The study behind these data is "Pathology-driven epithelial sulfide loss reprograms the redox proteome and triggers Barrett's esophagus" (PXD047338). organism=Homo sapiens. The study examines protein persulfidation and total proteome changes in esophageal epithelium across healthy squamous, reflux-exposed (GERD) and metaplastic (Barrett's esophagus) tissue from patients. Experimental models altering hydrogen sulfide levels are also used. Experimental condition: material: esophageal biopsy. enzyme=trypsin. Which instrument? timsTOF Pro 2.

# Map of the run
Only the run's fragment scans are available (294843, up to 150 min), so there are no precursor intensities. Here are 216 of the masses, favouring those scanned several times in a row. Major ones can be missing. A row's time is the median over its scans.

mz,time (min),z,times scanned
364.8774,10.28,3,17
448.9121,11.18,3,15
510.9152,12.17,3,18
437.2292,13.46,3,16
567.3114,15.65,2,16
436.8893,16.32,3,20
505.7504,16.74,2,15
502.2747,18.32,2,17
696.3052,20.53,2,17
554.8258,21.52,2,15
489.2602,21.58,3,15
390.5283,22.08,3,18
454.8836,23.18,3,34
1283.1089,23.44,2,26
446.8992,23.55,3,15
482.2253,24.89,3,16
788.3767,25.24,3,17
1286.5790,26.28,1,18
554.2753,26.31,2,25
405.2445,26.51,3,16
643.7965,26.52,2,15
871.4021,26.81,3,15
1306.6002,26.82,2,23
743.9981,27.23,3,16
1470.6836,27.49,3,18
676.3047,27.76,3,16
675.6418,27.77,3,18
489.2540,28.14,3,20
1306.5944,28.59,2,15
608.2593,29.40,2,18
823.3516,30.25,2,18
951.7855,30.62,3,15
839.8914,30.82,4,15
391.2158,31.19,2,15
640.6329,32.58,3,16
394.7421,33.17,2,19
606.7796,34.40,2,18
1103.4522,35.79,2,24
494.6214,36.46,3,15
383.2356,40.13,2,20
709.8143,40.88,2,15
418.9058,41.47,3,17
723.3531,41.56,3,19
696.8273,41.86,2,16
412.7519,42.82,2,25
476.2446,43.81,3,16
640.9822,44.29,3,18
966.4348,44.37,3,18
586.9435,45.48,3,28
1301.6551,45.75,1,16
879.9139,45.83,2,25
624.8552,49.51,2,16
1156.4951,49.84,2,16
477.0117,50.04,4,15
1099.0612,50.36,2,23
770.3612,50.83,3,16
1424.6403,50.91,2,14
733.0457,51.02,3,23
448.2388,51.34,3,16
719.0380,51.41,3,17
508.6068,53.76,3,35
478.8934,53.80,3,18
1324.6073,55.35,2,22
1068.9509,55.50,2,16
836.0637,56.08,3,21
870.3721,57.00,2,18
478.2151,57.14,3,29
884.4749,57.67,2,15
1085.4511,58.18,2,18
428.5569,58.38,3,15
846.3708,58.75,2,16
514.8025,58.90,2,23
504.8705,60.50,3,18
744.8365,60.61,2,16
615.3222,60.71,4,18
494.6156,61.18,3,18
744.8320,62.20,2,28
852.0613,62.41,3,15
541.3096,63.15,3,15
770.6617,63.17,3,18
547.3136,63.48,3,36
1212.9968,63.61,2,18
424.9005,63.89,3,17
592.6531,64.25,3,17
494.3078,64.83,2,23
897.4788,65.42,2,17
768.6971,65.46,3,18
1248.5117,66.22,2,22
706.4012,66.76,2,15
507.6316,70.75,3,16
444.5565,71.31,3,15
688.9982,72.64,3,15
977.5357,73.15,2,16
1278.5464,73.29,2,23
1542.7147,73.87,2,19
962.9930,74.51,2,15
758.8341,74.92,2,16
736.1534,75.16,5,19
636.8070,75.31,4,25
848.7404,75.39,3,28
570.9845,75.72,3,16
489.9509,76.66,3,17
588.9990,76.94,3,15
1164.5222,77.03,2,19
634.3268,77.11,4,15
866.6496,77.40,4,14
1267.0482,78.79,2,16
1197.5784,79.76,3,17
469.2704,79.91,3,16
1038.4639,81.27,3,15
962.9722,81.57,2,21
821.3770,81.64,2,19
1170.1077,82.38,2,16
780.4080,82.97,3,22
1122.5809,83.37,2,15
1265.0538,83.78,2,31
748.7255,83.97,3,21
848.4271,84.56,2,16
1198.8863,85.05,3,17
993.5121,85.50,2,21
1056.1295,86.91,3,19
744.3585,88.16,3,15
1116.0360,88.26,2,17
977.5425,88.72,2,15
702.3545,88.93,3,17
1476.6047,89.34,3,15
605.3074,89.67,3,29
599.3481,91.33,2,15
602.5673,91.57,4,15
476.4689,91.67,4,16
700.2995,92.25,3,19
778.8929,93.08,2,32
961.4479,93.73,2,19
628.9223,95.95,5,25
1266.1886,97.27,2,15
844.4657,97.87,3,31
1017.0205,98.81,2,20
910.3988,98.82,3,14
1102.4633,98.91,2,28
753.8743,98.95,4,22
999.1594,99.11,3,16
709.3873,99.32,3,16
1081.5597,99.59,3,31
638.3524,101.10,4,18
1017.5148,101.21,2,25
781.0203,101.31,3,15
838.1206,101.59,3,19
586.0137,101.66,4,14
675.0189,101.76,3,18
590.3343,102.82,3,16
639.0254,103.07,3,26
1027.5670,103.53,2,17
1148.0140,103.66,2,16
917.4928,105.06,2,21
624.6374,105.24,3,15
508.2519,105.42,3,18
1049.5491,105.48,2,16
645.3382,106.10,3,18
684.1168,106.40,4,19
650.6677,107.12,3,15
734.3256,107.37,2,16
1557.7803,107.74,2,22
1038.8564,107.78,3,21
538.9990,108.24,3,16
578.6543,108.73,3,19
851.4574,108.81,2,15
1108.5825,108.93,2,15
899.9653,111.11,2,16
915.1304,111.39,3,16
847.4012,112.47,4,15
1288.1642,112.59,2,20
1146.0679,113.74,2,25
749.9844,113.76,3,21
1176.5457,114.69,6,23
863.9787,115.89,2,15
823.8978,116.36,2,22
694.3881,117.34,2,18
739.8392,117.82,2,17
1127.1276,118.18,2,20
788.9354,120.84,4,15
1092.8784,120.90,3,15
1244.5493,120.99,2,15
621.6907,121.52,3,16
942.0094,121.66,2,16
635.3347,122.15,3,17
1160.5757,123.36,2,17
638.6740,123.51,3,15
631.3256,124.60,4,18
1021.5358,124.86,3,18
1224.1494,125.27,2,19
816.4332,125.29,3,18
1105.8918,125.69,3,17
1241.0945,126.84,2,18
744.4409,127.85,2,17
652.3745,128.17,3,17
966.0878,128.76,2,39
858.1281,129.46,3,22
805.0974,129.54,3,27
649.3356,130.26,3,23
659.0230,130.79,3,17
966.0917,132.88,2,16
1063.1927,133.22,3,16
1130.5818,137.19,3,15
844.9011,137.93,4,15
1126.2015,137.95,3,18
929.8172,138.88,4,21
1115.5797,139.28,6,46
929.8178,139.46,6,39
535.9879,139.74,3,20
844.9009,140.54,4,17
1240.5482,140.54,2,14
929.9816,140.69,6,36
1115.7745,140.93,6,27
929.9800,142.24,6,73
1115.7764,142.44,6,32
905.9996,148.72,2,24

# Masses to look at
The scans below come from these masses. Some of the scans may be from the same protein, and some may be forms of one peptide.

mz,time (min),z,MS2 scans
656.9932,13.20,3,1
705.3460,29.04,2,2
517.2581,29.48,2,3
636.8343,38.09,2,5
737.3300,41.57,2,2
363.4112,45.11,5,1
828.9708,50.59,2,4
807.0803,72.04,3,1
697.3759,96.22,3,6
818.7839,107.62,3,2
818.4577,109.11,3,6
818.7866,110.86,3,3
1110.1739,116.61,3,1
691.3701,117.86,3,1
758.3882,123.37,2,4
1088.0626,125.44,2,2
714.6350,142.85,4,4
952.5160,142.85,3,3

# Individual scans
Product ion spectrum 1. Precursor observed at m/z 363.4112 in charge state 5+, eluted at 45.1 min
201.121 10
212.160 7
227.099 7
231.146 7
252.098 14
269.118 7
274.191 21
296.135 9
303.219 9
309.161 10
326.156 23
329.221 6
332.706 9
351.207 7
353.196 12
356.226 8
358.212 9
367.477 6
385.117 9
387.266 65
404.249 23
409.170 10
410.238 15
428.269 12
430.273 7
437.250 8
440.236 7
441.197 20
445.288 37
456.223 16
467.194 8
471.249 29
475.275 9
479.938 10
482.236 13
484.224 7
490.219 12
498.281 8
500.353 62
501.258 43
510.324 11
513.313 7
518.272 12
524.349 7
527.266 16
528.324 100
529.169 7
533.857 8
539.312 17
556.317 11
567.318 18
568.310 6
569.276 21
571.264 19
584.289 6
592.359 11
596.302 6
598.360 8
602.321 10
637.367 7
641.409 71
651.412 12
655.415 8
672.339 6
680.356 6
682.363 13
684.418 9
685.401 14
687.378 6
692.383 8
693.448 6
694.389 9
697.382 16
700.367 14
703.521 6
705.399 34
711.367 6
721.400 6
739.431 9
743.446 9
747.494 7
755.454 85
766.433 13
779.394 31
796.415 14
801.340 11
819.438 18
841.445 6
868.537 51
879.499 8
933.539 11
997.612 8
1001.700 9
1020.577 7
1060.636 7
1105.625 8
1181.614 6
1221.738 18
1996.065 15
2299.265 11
Top candidate: ALKPEVDKLNIM[+15.9949]AAKR
Probability correct: 90%
Fragment ions: 303.219 y2; 428.269 y4-NH3; 445.288 y4; 528.324 y5-CH4SO; 539.312 b5; 641.409 y6-CH4SO; 705.399 y6; 755.454 y7-CH4SO; 819.438 y7; 868.537 y8-CH4SO; 1060.636 y9; 1221.738 b11

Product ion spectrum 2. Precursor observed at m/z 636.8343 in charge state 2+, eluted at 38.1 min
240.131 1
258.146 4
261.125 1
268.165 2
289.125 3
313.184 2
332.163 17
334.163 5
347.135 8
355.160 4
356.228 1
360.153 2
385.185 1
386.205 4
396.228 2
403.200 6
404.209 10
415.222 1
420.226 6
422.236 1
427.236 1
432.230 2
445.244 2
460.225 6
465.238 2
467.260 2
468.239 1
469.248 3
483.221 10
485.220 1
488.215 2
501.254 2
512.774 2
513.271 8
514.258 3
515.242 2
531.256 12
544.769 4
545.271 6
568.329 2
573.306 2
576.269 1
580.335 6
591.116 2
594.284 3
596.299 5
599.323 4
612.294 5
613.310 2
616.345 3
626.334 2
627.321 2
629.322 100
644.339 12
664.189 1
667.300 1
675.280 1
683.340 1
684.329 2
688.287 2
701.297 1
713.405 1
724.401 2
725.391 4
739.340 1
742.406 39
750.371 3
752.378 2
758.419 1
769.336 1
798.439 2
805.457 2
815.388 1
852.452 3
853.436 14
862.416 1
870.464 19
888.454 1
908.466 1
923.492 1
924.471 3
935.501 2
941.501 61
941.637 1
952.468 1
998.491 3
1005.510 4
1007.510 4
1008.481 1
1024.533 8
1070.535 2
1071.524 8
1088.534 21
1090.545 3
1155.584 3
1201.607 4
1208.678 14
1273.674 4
Top candidate: AIM[+15.9949]AQLPQEQK
Probability correct: 99%
Fragment ions: 258.146 y2-NH3; 261.125 int(IM[+15.9949]); 268.165 b3-CH4SO; 313.184 int(AQL); 332.163 b3; 347.135 int(M[+15.9949]AQ); 355.160 int(PQE); 385.185 b4-H2O; 386.205 y3-H2O; 403.200 b4; 404.209 y3; 467.260 b5-CH4SO; 468.239 int(LPQE); 512.774 y9-CH4SO^2; 514.258 y4-H2O; 515.242 y4-NH3; 531.256 b5; 544.769 y9^2; 612.294 y5-NH3; 616.345 a6; 626.334 b6-H2O; 629.322 y5; 644.339 b6; 724.401 y6-H2O; 742.406 y6; 805.457 b8-CH4SO; 852.452 y7-H2O; 853.436 y7-NH3; 870.464 y7; 923.492 y8-H2O; 924.471 y8-NH3; 941.501 y8; 998.491 b9; 1024.533 y9-CH4SO; 1088.534 y9; 1201.607 y10

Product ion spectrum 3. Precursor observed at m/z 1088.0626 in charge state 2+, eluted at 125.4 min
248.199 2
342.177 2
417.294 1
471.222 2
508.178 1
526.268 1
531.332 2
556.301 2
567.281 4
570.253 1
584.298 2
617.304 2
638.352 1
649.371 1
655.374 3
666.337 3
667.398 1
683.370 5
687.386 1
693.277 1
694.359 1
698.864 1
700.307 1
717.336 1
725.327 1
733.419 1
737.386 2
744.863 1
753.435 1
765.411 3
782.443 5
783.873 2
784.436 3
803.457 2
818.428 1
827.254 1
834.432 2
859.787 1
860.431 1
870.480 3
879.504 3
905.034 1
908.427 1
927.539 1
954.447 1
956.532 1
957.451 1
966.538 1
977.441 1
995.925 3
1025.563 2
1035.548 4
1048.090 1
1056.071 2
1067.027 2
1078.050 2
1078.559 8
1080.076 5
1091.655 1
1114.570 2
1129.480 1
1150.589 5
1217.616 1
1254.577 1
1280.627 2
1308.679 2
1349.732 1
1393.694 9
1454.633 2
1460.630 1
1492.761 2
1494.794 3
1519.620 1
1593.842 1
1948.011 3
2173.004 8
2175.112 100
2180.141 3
Top candidate: NLGGELVVSGVDSAM[+15.9949]SLIQAAK
Probability correct: 90%
Fragment ions: 342.177 b4; 471.222 b5; 567.281 b6-NH3; 584.298 b6; 655.374 a7; 666.337 b7-NH3; 683.370 b7; 765.411 b8-NH3; 782.443 b8; 1025.563 b11; 1035.548 y10; 1056.071 parent-CH4SO^2; 1150.589 y11; 1280.627 b14-H2O; 1393.694 y14; 1492.761 y15; 1948.011 y20

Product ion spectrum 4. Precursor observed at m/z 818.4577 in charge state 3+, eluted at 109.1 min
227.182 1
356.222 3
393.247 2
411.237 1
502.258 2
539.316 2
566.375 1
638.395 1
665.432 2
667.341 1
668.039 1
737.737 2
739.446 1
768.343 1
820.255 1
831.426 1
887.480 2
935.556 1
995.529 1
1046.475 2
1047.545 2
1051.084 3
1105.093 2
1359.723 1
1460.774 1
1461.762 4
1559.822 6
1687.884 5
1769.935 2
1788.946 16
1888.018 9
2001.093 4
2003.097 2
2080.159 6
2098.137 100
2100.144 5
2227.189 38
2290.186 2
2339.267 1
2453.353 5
Top candidate: LLEPLVTQVTTLVNTNSKGPSNK
Probability correct: 99%
Fragment ions: 356.222 b3; 502.258 y5; 539.316 int(PLVTQ); 665.432 b6; 831.426 y8; 1105.093 y21-H2O^2; 1359.723 y13; 1460.774 y14; 1559.822 y15; 1687.884 y16; 1788.946 y17; 1888.018 y18; 2001.093 y19; 2080.159 y20-H2O; 2098.137 y20; 2227.189 y21; 2290.186 b22-NH3; 2453.353 parent

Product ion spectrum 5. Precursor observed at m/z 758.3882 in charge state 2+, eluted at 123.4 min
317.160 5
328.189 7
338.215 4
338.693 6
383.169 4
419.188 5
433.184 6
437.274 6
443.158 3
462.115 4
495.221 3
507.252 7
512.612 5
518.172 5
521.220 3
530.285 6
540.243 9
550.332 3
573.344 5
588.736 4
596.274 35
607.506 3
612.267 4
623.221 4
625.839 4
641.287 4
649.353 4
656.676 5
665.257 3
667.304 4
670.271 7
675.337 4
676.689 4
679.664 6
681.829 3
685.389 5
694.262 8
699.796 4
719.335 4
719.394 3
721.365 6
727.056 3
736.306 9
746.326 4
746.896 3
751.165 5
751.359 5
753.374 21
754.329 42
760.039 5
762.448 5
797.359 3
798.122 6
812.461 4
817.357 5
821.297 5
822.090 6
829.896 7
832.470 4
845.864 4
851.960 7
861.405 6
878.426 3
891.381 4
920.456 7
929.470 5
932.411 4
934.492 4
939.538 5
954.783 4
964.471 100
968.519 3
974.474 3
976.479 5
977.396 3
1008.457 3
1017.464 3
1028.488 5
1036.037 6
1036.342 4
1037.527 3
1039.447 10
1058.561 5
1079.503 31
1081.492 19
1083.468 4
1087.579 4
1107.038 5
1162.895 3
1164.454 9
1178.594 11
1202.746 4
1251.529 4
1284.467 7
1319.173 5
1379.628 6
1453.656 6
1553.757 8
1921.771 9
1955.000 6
Top candidate: [-17.0265]-QIIVDPLSFSEER
Probability correct: 90%
Fragment ions: 437.274 b4; 649.353 b6; 667.304 y5; 754.329 y6; 964.471 y8; 1079.503 y9

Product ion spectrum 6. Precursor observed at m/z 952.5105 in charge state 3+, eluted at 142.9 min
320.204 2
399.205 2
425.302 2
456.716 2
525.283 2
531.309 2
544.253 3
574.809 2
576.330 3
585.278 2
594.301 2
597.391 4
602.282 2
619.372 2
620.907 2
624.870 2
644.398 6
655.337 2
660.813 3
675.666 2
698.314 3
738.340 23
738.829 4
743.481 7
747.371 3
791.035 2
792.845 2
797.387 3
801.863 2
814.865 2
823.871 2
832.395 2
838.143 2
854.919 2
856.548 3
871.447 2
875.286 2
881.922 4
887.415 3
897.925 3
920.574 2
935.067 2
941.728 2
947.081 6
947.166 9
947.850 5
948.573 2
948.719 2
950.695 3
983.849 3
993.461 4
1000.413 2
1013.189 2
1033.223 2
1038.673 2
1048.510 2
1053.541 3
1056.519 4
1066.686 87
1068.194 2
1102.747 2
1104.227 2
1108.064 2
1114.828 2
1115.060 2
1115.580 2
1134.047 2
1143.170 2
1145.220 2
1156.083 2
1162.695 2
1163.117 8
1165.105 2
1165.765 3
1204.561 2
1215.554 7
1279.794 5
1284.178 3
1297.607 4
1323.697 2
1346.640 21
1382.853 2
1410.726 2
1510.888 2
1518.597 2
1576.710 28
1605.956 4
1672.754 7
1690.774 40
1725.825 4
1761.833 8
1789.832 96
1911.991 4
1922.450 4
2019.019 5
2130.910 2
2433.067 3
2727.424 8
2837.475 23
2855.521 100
Top candidate: KAVM[+15.9949]DHVSDSFLETNVPLLVLIEAAK
Probability correct: 90%
Fragment ions: 399.205 b7^2; 531.309 y5; 544.253 b5-NH3; 644.398 y6; 738.340 b13^2; 743.481 y7; 797.387 b7; 856.548 y8; 1048.510 b19-NH3^2; 1066.686 y10; 1163.117 b21^2; 1165.765 y11; 1215.554 b11-H2O; 1279.794 y12; 1284.178 b23^2; 1346.640 b12; 1576.710 b14; 1605.956 y15-NH3; 1672.754 b15-H2O; 1690.774 b15; 1789.832 b16; 2727.424 y25; 2855.521 parent

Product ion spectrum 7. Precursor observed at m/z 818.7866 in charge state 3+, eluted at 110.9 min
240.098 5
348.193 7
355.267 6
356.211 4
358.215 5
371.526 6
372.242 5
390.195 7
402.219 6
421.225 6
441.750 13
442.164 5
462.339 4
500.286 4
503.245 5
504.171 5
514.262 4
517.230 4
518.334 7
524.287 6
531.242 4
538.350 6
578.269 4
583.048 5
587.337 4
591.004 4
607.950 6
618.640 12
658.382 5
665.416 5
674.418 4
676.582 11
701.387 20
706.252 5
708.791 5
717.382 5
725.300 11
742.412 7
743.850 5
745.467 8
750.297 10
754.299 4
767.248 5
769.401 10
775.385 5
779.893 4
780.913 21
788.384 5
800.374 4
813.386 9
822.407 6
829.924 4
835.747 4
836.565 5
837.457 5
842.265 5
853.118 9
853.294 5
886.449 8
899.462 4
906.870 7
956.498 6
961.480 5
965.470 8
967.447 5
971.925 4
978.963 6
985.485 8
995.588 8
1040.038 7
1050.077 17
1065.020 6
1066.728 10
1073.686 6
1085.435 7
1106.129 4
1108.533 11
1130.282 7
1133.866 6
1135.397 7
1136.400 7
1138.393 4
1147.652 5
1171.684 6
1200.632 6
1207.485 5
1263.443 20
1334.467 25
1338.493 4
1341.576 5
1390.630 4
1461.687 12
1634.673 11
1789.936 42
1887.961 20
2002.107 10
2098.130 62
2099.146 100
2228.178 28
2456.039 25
Top candidate: no reliable match

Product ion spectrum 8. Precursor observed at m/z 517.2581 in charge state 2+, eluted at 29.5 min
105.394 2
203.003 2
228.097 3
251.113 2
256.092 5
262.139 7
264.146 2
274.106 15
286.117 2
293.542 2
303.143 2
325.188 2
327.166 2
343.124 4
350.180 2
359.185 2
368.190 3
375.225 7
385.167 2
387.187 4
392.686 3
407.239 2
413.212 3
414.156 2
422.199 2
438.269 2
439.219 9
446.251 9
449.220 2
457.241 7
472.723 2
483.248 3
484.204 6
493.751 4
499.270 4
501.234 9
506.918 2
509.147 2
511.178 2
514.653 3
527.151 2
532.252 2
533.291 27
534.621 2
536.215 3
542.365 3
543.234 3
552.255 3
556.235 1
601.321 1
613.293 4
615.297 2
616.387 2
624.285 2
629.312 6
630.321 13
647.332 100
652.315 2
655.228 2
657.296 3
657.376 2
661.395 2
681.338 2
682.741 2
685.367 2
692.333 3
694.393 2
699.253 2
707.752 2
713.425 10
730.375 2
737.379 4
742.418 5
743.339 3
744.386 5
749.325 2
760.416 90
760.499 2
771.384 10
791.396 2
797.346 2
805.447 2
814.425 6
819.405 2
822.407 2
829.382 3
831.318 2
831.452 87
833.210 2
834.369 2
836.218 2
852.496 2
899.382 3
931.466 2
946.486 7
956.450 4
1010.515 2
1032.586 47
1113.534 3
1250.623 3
Top candidate: SDALNSAIDK
Probability correct: 99%
Fragment ions: 256.092 b3-H2O; 262.139 y2; 274.106 b3; 375.225 y3; 387.187 b4; 484.204 b5-NH3; 501.234 b5; 533.291 y5; 630.321 y6-NH3; 647.332 y6; 742.418 y7-H2O; 760.416 y7; 814.425 y8-NH3; 831.452 y8; 946.486 y9

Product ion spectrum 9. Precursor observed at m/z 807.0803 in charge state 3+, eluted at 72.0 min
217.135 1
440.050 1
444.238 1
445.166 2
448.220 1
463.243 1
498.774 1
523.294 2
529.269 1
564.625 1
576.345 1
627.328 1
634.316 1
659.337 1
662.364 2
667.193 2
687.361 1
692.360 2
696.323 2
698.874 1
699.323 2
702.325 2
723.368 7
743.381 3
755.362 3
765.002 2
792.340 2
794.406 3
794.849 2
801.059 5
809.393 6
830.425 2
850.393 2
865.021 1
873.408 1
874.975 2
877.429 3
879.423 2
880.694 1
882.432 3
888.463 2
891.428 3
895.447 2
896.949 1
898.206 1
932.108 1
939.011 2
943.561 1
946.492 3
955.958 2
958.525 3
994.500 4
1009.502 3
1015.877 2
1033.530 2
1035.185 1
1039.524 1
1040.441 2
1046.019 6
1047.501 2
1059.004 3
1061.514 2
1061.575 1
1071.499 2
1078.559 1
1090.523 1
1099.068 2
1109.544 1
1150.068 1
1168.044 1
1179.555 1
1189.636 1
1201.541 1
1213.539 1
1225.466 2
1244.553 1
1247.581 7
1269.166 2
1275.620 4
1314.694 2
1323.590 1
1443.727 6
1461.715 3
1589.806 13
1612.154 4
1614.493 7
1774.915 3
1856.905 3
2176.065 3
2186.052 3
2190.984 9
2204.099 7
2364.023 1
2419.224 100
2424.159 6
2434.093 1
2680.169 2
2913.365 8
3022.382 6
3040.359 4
Top candidate: SKLDAEVSKW[+15.9949]DDSGNDIIVLAK
Probability correct: 30%
Alternatives: something else (70%)
Fragment ions: 444.238 b4; 743.381 b7; 830.425 b8; 888.463 y16^2; 958.525 b9; 1046.019 y19^2; 1275.620 b11; 1443.727 y13-H2O; 1461.715 y13; 1589.806 y14; 2204.099 y20; 2419.224 parent

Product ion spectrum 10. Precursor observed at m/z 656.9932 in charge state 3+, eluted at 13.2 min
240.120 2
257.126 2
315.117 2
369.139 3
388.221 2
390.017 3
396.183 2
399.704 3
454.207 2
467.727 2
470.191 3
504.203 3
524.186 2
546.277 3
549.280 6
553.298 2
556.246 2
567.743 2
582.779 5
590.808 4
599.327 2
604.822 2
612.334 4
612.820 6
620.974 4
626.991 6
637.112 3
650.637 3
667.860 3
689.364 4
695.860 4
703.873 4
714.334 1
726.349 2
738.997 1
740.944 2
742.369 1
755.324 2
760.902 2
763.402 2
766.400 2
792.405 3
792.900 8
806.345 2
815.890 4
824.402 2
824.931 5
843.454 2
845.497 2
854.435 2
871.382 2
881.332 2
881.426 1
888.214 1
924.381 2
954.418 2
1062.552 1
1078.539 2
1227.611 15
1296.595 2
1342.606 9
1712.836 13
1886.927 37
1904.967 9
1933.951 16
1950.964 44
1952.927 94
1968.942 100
Top candidate: QQELKDVGHRDQM[+15.9949]AAAR
Probability correct: 90%
Fragment ions: 257.126 b2; 369.139 b3-NH3; 388.221 y4; 467.727 y8^2; 556.246 y10-NH3^2; 599.327 y6-CH4SO; 742.369 b6; 792.405 y14^2; 824.402 b7-NH3; 881.426 b8-NH3; 1227.611 y11; 1342.606 y12; 1712.836 y15

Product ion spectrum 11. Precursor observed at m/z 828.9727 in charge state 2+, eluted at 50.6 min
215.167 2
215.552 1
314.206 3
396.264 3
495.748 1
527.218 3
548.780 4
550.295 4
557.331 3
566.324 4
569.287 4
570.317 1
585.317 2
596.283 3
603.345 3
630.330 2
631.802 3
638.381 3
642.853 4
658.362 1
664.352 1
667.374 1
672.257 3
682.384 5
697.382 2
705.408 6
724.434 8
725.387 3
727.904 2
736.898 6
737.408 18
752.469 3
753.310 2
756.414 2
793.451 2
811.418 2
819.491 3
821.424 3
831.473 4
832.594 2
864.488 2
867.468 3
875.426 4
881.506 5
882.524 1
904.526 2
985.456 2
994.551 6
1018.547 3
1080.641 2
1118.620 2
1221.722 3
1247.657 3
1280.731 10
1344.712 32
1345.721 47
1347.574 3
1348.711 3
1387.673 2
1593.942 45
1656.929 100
Top candidate: ALKPEVDKLNIM[+15.9949]AAK
Probability correct: 99%
Fragment ions: 638.381 b6; 664.352 y12-NH3^2; 727.904 y13-H2O^2; 793.451 y14^2; 864.488 b8-NH3; 881.506 b8; 904.526 y8; 1118.620 y10; 1221.722 b11; 1247.657 y11; 1344.712 y12; 1345.721 y12 isotope; 1656.929 parent

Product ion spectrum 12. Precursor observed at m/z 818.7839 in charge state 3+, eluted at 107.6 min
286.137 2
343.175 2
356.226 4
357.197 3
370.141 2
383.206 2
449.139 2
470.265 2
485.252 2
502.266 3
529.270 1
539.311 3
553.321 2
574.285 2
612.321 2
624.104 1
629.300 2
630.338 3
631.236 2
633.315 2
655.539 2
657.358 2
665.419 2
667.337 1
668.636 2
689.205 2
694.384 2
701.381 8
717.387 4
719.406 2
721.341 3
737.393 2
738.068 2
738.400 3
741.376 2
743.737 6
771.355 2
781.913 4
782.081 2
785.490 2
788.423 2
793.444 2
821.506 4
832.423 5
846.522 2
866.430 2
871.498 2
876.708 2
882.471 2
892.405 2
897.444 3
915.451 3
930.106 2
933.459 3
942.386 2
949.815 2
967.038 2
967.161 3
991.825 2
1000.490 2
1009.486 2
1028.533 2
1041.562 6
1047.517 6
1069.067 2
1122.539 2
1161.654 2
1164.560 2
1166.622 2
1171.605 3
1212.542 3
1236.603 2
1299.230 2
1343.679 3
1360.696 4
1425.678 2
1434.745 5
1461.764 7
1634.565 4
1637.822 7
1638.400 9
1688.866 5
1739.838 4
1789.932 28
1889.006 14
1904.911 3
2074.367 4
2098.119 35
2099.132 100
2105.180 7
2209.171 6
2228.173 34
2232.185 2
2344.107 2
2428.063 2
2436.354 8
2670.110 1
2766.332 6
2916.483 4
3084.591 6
Compared with scan 4, this peptide measures about 0.98 Da heavier. Shared peaks include that scan's b6 and y5. Shifted by that mass: scan 4's y8 to 832.423, y13 to 1360.696, y14 to 1461.764, y16 to 1688.866, y17 to 1789.932.
Top candidate: LLEPLVTQVTTLVNTN[+0.9840]SKGPSNK
Probability correct: 98%
Fragment ions: 502.266 y5; 630.338 y12^2; 665.419 b6; 717.387 y7; 832.423 y8; 915.451 y9-H2O; 933.459 y9; 1041.562 y20-NH3^2; 1047.517 y10; 1343.679 y13-NH3; 1360.696 y13; 1461.764 y14; 1688.866 y16; 1789.932 y17; 1889.006 y18; 2099.132 y20; 2228.173 y21

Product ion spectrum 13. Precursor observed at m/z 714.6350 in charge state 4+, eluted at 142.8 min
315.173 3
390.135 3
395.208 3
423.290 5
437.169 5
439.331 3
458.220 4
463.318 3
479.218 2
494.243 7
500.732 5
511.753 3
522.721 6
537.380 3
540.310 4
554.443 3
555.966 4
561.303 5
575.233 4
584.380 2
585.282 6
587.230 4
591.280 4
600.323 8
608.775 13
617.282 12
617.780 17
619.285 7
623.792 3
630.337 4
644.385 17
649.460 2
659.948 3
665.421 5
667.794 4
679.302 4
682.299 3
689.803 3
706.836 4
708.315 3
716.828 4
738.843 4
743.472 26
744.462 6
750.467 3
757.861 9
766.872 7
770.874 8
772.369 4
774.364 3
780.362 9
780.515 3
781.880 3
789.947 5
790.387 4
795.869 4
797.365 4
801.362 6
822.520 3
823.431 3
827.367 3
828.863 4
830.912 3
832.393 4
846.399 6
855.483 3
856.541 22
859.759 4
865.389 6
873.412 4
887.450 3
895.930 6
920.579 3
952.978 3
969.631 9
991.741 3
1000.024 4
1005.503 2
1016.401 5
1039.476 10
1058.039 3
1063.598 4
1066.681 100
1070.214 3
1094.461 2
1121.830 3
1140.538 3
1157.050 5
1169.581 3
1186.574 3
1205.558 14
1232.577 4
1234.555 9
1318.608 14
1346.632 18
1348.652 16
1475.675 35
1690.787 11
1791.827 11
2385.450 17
Same neutral mass as scan 6, at another charge and at about the same time. Shared peaks include scan 6's b12, b15, y6, y7, y8 and y10.
Top candidate: KAVM[+15.9949]DHVSDSFLETNVPLLVLIEAAK
Probability correct: 90%
Fragment ions: 458.220 int(LETN); 608.775 b11-NH3^2; 617.282 b11^2; 617.780 b11^2 isotope; 644.385 y6; 649.460 int(PLLVLI); 743.472 y7; 780.362 b7-NH3; 856.541 y8; 969.631 y9; 1066.681 y10; 1346.632 b12; 1475.675 b13; 1690.787 b15

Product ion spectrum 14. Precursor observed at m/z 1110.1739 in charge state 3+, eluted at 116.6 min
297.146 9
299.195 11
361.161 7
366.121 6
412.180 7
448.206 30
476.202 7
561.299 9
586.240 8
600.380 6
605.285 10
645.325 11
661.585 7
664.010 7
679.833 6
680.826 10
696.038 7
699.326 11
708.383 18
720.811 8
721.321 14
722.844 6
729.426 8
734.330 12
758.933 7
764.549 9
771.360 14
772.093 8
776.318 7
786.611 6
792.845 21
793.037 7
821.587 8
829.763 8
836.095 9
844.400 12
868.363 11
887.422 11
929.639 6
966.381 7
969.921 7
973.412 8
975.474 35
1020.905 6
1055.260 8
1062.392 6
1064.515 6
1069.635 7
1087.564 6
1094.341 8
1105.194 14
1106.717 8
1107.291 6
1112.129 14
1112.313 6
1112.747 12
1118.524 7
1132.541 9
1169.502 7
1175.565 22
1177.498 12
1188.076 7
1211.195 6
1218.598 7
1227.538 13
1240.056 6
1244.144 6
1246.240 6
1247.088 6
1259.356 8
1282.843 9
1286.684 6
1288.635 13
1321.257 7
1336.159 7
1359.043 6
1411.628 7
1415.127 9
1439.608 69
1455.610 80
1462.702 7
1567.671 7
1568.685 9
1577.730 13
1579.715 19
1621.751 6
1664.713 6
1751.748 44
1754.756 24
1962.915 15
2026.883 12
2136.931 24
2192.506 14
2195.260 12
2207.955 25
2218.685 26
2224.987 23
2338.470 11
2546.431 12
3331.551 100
Top candidate: FTEQVEAAVEALSSDP[+15.9949]AQPM[+15.9949]DENEFIDASR
Probability correct: 35%
Alternatives: something else (65%)
Fragment ions: 561.299 y5; 605.285 b5; 734.330 b6; 975.474 b9; 1175.565 b11; 1177.498 y21^2; 1288.635 b12; 1439.608 y12; 1462.702 b14; 1567.671 y13; 1568.685 y13 isotope; 1577.730 b15; 1751.748 y15; 2136.931 y19-NH3; 2207.955 y20-NH3; 2224.987 y20

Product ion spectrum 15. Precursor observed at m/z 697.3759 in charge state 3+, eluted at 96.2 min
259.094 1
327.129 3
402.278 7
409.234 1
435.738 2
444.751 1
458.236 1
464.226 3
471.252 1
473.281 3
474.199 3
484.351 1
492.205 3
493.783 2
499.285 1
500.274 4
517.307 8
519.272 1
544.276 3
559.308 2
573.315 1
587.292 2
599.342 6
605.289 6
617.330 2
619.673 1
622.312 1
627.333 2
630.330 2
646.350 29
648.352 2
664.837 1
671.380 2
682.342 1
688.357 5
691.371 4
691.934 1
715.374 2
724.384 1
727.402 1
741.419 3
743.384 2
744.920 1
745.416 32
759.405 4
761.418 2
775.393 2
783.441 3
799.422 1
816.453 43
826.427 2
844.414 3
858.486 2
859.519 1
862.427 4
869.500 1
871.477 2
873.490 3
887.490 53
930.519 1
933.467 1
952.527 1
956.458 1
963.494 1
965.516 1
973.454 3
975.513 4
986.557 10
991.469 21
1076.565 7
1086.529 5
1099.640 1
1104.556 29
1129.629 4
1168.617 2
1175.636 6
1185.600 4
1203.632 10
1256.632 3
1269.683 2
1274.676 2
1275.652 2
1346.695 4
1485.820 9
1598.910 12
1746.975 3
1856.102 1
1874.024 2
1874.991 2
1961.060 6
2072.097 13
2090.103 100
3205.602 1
Top candidate: ESQFLKEELVAAVEDVRK
Probability correct: 99%
Fragment ions: 327.129 b3-H2O; 402.278 y3; 435.738 y8-NH3^2; 474.199 b4-H2O; 492.205 b4; 493.783 y9^2; 517.307 y4; 605.289 b5; 646.350 y5; 664.837 b12-NH3^2; 691.371 parent-H2O^3; 715.374 b6-H2O; 727.402 y6-H2O; 745.416 y6; 799.422 y7-NH3; 816.453 y7; 844.414 b7-H2O; 862.427 b7; 873.490 y15^2; 887.490 y8; 963.494 b17-H2O^2; 973.454 b8-H2O; 986.557 y9; 991.469 b8; 1099.640 y10; 1104.556 b9; 1185.600 b10-H2O; 1485.820 y13; 1598.910 y14; 1874.024 y16; 1961.060 y17; 2090.103 parent

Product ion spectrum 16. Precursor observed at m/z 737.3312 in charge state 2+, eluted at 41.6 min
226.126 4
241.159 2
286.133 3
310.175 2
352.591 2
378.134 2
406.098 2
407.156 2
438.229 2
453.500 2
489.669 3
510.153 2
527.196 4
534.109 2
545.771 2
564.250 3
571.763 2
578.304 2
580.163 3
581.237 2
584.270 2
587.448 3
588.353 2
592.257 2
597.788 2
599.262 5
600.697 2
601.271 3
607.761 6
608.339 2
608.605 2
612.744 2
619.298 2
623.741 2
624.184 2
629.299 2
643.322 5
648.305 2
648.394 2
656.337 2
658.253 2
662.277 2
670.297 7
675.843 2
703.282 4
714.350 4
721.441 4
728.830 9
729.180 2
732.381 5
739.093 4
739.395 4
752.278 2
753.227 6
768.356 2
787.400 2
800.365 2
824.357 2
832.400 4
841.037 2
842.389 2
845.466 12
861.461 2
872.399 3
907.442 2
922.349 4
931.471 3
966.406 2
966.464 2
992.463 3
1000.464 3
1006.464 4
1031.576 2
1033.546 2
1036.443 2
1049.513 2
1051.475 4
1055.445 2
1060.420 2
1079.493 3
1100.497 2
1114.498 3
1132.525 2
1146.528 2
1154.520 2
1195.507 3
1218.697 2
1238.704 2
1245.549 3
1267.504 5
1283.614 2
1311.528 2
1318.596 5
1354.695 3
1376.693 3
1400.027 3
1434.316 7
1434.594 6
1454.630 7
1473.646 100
Top candidate: not identified

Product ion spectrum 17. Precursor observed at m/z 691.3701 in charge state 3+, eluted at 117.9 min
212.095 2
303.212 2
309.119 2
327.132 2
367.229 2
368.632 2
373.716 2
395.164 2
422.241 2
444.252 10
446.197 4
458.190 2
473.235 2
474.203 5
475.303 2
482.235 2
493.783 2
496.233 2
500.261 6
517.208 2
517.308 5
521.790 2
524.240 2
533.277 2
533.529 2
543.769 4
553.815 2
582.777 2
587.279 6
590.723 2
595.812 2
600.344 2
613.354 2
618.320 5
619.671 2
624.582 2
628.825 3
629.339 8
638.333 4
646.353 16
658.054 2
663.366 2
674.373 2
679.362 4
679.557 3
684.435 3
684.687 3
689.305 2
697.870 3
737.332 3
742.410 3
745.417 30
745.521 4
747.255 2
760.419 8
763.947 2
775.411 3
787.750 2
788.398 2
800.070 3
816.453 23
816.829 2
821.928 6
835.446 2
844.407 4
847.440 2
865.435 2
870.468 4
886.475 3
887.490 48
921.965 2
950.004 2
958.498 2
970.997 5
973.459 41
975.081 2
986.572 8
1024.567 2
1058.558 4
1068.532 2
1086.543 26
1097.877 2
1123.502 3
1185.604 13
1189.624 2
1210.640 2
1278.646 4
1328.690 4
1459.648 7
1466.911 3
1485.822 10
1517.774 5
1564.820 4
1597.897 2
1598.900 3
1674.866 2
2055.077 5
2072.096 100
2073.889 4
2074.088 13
Compared with scan 15, this peptide measures about 18.02 Da lighter. The peaks in common include scan 15's y5, y6, y7, y8, y9, y9^2, y13 and y14. Shifted by that mass: scan 15's b5 to 587.279, b7 to 844.407, b8 to 973.459, b9 to 1086.543.
Top candidate: [-18.0106]-ESQFLKEELVAAVEDVRK
Probability correct: 70%
Alternatives: something else (30%)
Fragment ions: 303.212 y2; 309.119 b3-H2O; 327.132 b3; 444.252 y8^2; 474.203 b4; 493.783 y9^2; 517.308 y4; 543.769 b9^2; 587.279 b5; 628.825 b11^2; 646.353 y5; 679.362 y12^2; 745.417 y6; 816.453 y7; 844.407 b7; 870.468 y8-NH3; 887.490 y8; 973.459 b8; 986.572 y9; 1068.532 b9-H2O; 1086.543 b9; 1185.604 b10; 1485.822 y13; 1598.900 y14; 2072.096 parent

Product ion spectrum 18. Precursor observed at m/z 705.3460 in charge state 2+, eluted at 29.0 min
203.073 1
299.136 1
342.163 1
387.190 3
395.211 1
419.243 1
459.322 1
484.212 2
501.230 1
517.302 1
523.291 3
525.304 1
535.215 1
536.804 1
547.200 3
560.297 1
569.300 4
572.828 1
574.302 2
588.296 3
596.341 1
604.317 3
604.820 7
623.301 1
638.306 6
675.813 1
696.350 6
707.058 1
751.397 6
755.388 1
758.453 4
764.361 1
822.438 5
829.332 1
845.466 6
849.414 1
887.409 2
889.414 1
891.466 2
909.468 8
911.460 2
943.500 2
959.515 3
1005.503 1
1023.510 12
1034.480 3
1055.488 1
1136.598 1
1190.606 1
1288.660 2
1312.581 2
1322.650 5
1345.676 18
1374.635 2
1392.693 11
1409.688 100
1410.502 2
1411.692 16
Compared with scan 8, this peptide measures about 376.18 Da heavier. Recurring here: scan 8's b4 and b5. Shifted by that mass: scan 8's y2 to 638.306 (y5 here), y3 to 751.397 (y6 here), y5 to 909.468 (y8 here), y6 to 1023.510 (y9 here), y7 to 1136.598 (y10 here).
Top candidate: SDALNSAIDKM[+15.9949]TK
Probability correct: 99%
Fragment ions: 387.190 b4; 501.230 b5; 523.291 y4; 560.297 y10-NH3^2; 604.317 y11^2; 623.301 b12-H2O^2; 638.306 y5; 696.350 parent-H2O^2; 751.397 y6; 822.438 y7; 845.466 y8-CH4SO; 887.409 b9; 891.466 y8-H2O; 909.468 y8; 959.515 y9-CH4SO; 1005.503 y9-H2O; 1023.510 y9; 1136.598 y10; 1190.606 y11-NH3; 1322.650 y12; 1409.688 parent

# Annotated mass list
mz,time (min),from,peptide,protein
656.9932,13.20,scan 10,QQELKDVGHRDQM[+15.9949]AAAR,CTNNA1
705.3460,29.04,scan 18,SDALNSAIDKM[+15.9949]TK,CTNNA1
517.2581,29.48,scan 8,SDALNSAIDK,CTNNA1
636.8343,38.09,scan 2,AIM[+15.9949]AQLPQEQK,CTNNA1
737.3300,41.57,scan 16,unassigned,-
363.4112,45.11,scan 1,ALKPEVDKLNIM[+15.9949]AAKR,CTNNA1
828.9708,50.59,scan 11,ALKPEVDKLNIM[+15.9949]AAK,CTNNA1
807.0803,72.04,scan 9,SKLDAEVSKW[+15.9949]DDSGNDIIVLAK (only a guess),"CTNNA1, if the peptide is right"
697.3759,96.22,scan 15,ESQFLKEELVAAVEDVRK,CTNNA1
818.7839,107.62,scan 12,LLEPLVTQVTTLVNTN[+0.9840]SKGPSNK,CTNNA1
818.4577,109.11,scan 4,LLEPLVTQVTTLVNTNSKGPSNK,CTNNA1
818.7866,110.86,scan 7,unassigned,-
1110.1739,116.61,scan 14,FTEQVEAAVEALSSDP[+15.9949]AQPM[+15.9949]DENEFIDASR (only a guess),"CTNNA1, if the peptide is right"
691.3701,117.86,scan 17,[-18.0106]-ESQFLKEELVAAVEDVRK (uncertain),"CTNNA1, if the peptide is right"
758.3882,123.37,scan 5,[-17.0265]-QIIVDPLSFSEER,CTNNA1
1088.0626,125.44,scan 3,NLGGELVVSGVDSAM[+15.9949]SLIQAAK,CTNNA1
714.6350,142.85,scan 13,KAVM[+15.9949]DHVSDSFLETNVPLLVLIEAAK,CTNNA1
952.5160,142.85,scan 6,KAVM[+15.9949]DHVSDSFLETNVPLLVLIEAAK,CTNNA1

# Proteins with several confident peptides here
- Scans 1, 2, 3, 4, 5, 6, 8, 10, 11, 12, 13, 15 and 18: 11 peptides of Catenin alpha-1 (CTNNA1, P35221). These scans cover residues 28-50, 82-99, 179-211, 288-300, 361-373, 384-409, 671-681 and 802-823 of its 906 residues. Scans 9, 14 and 17 may belong here too.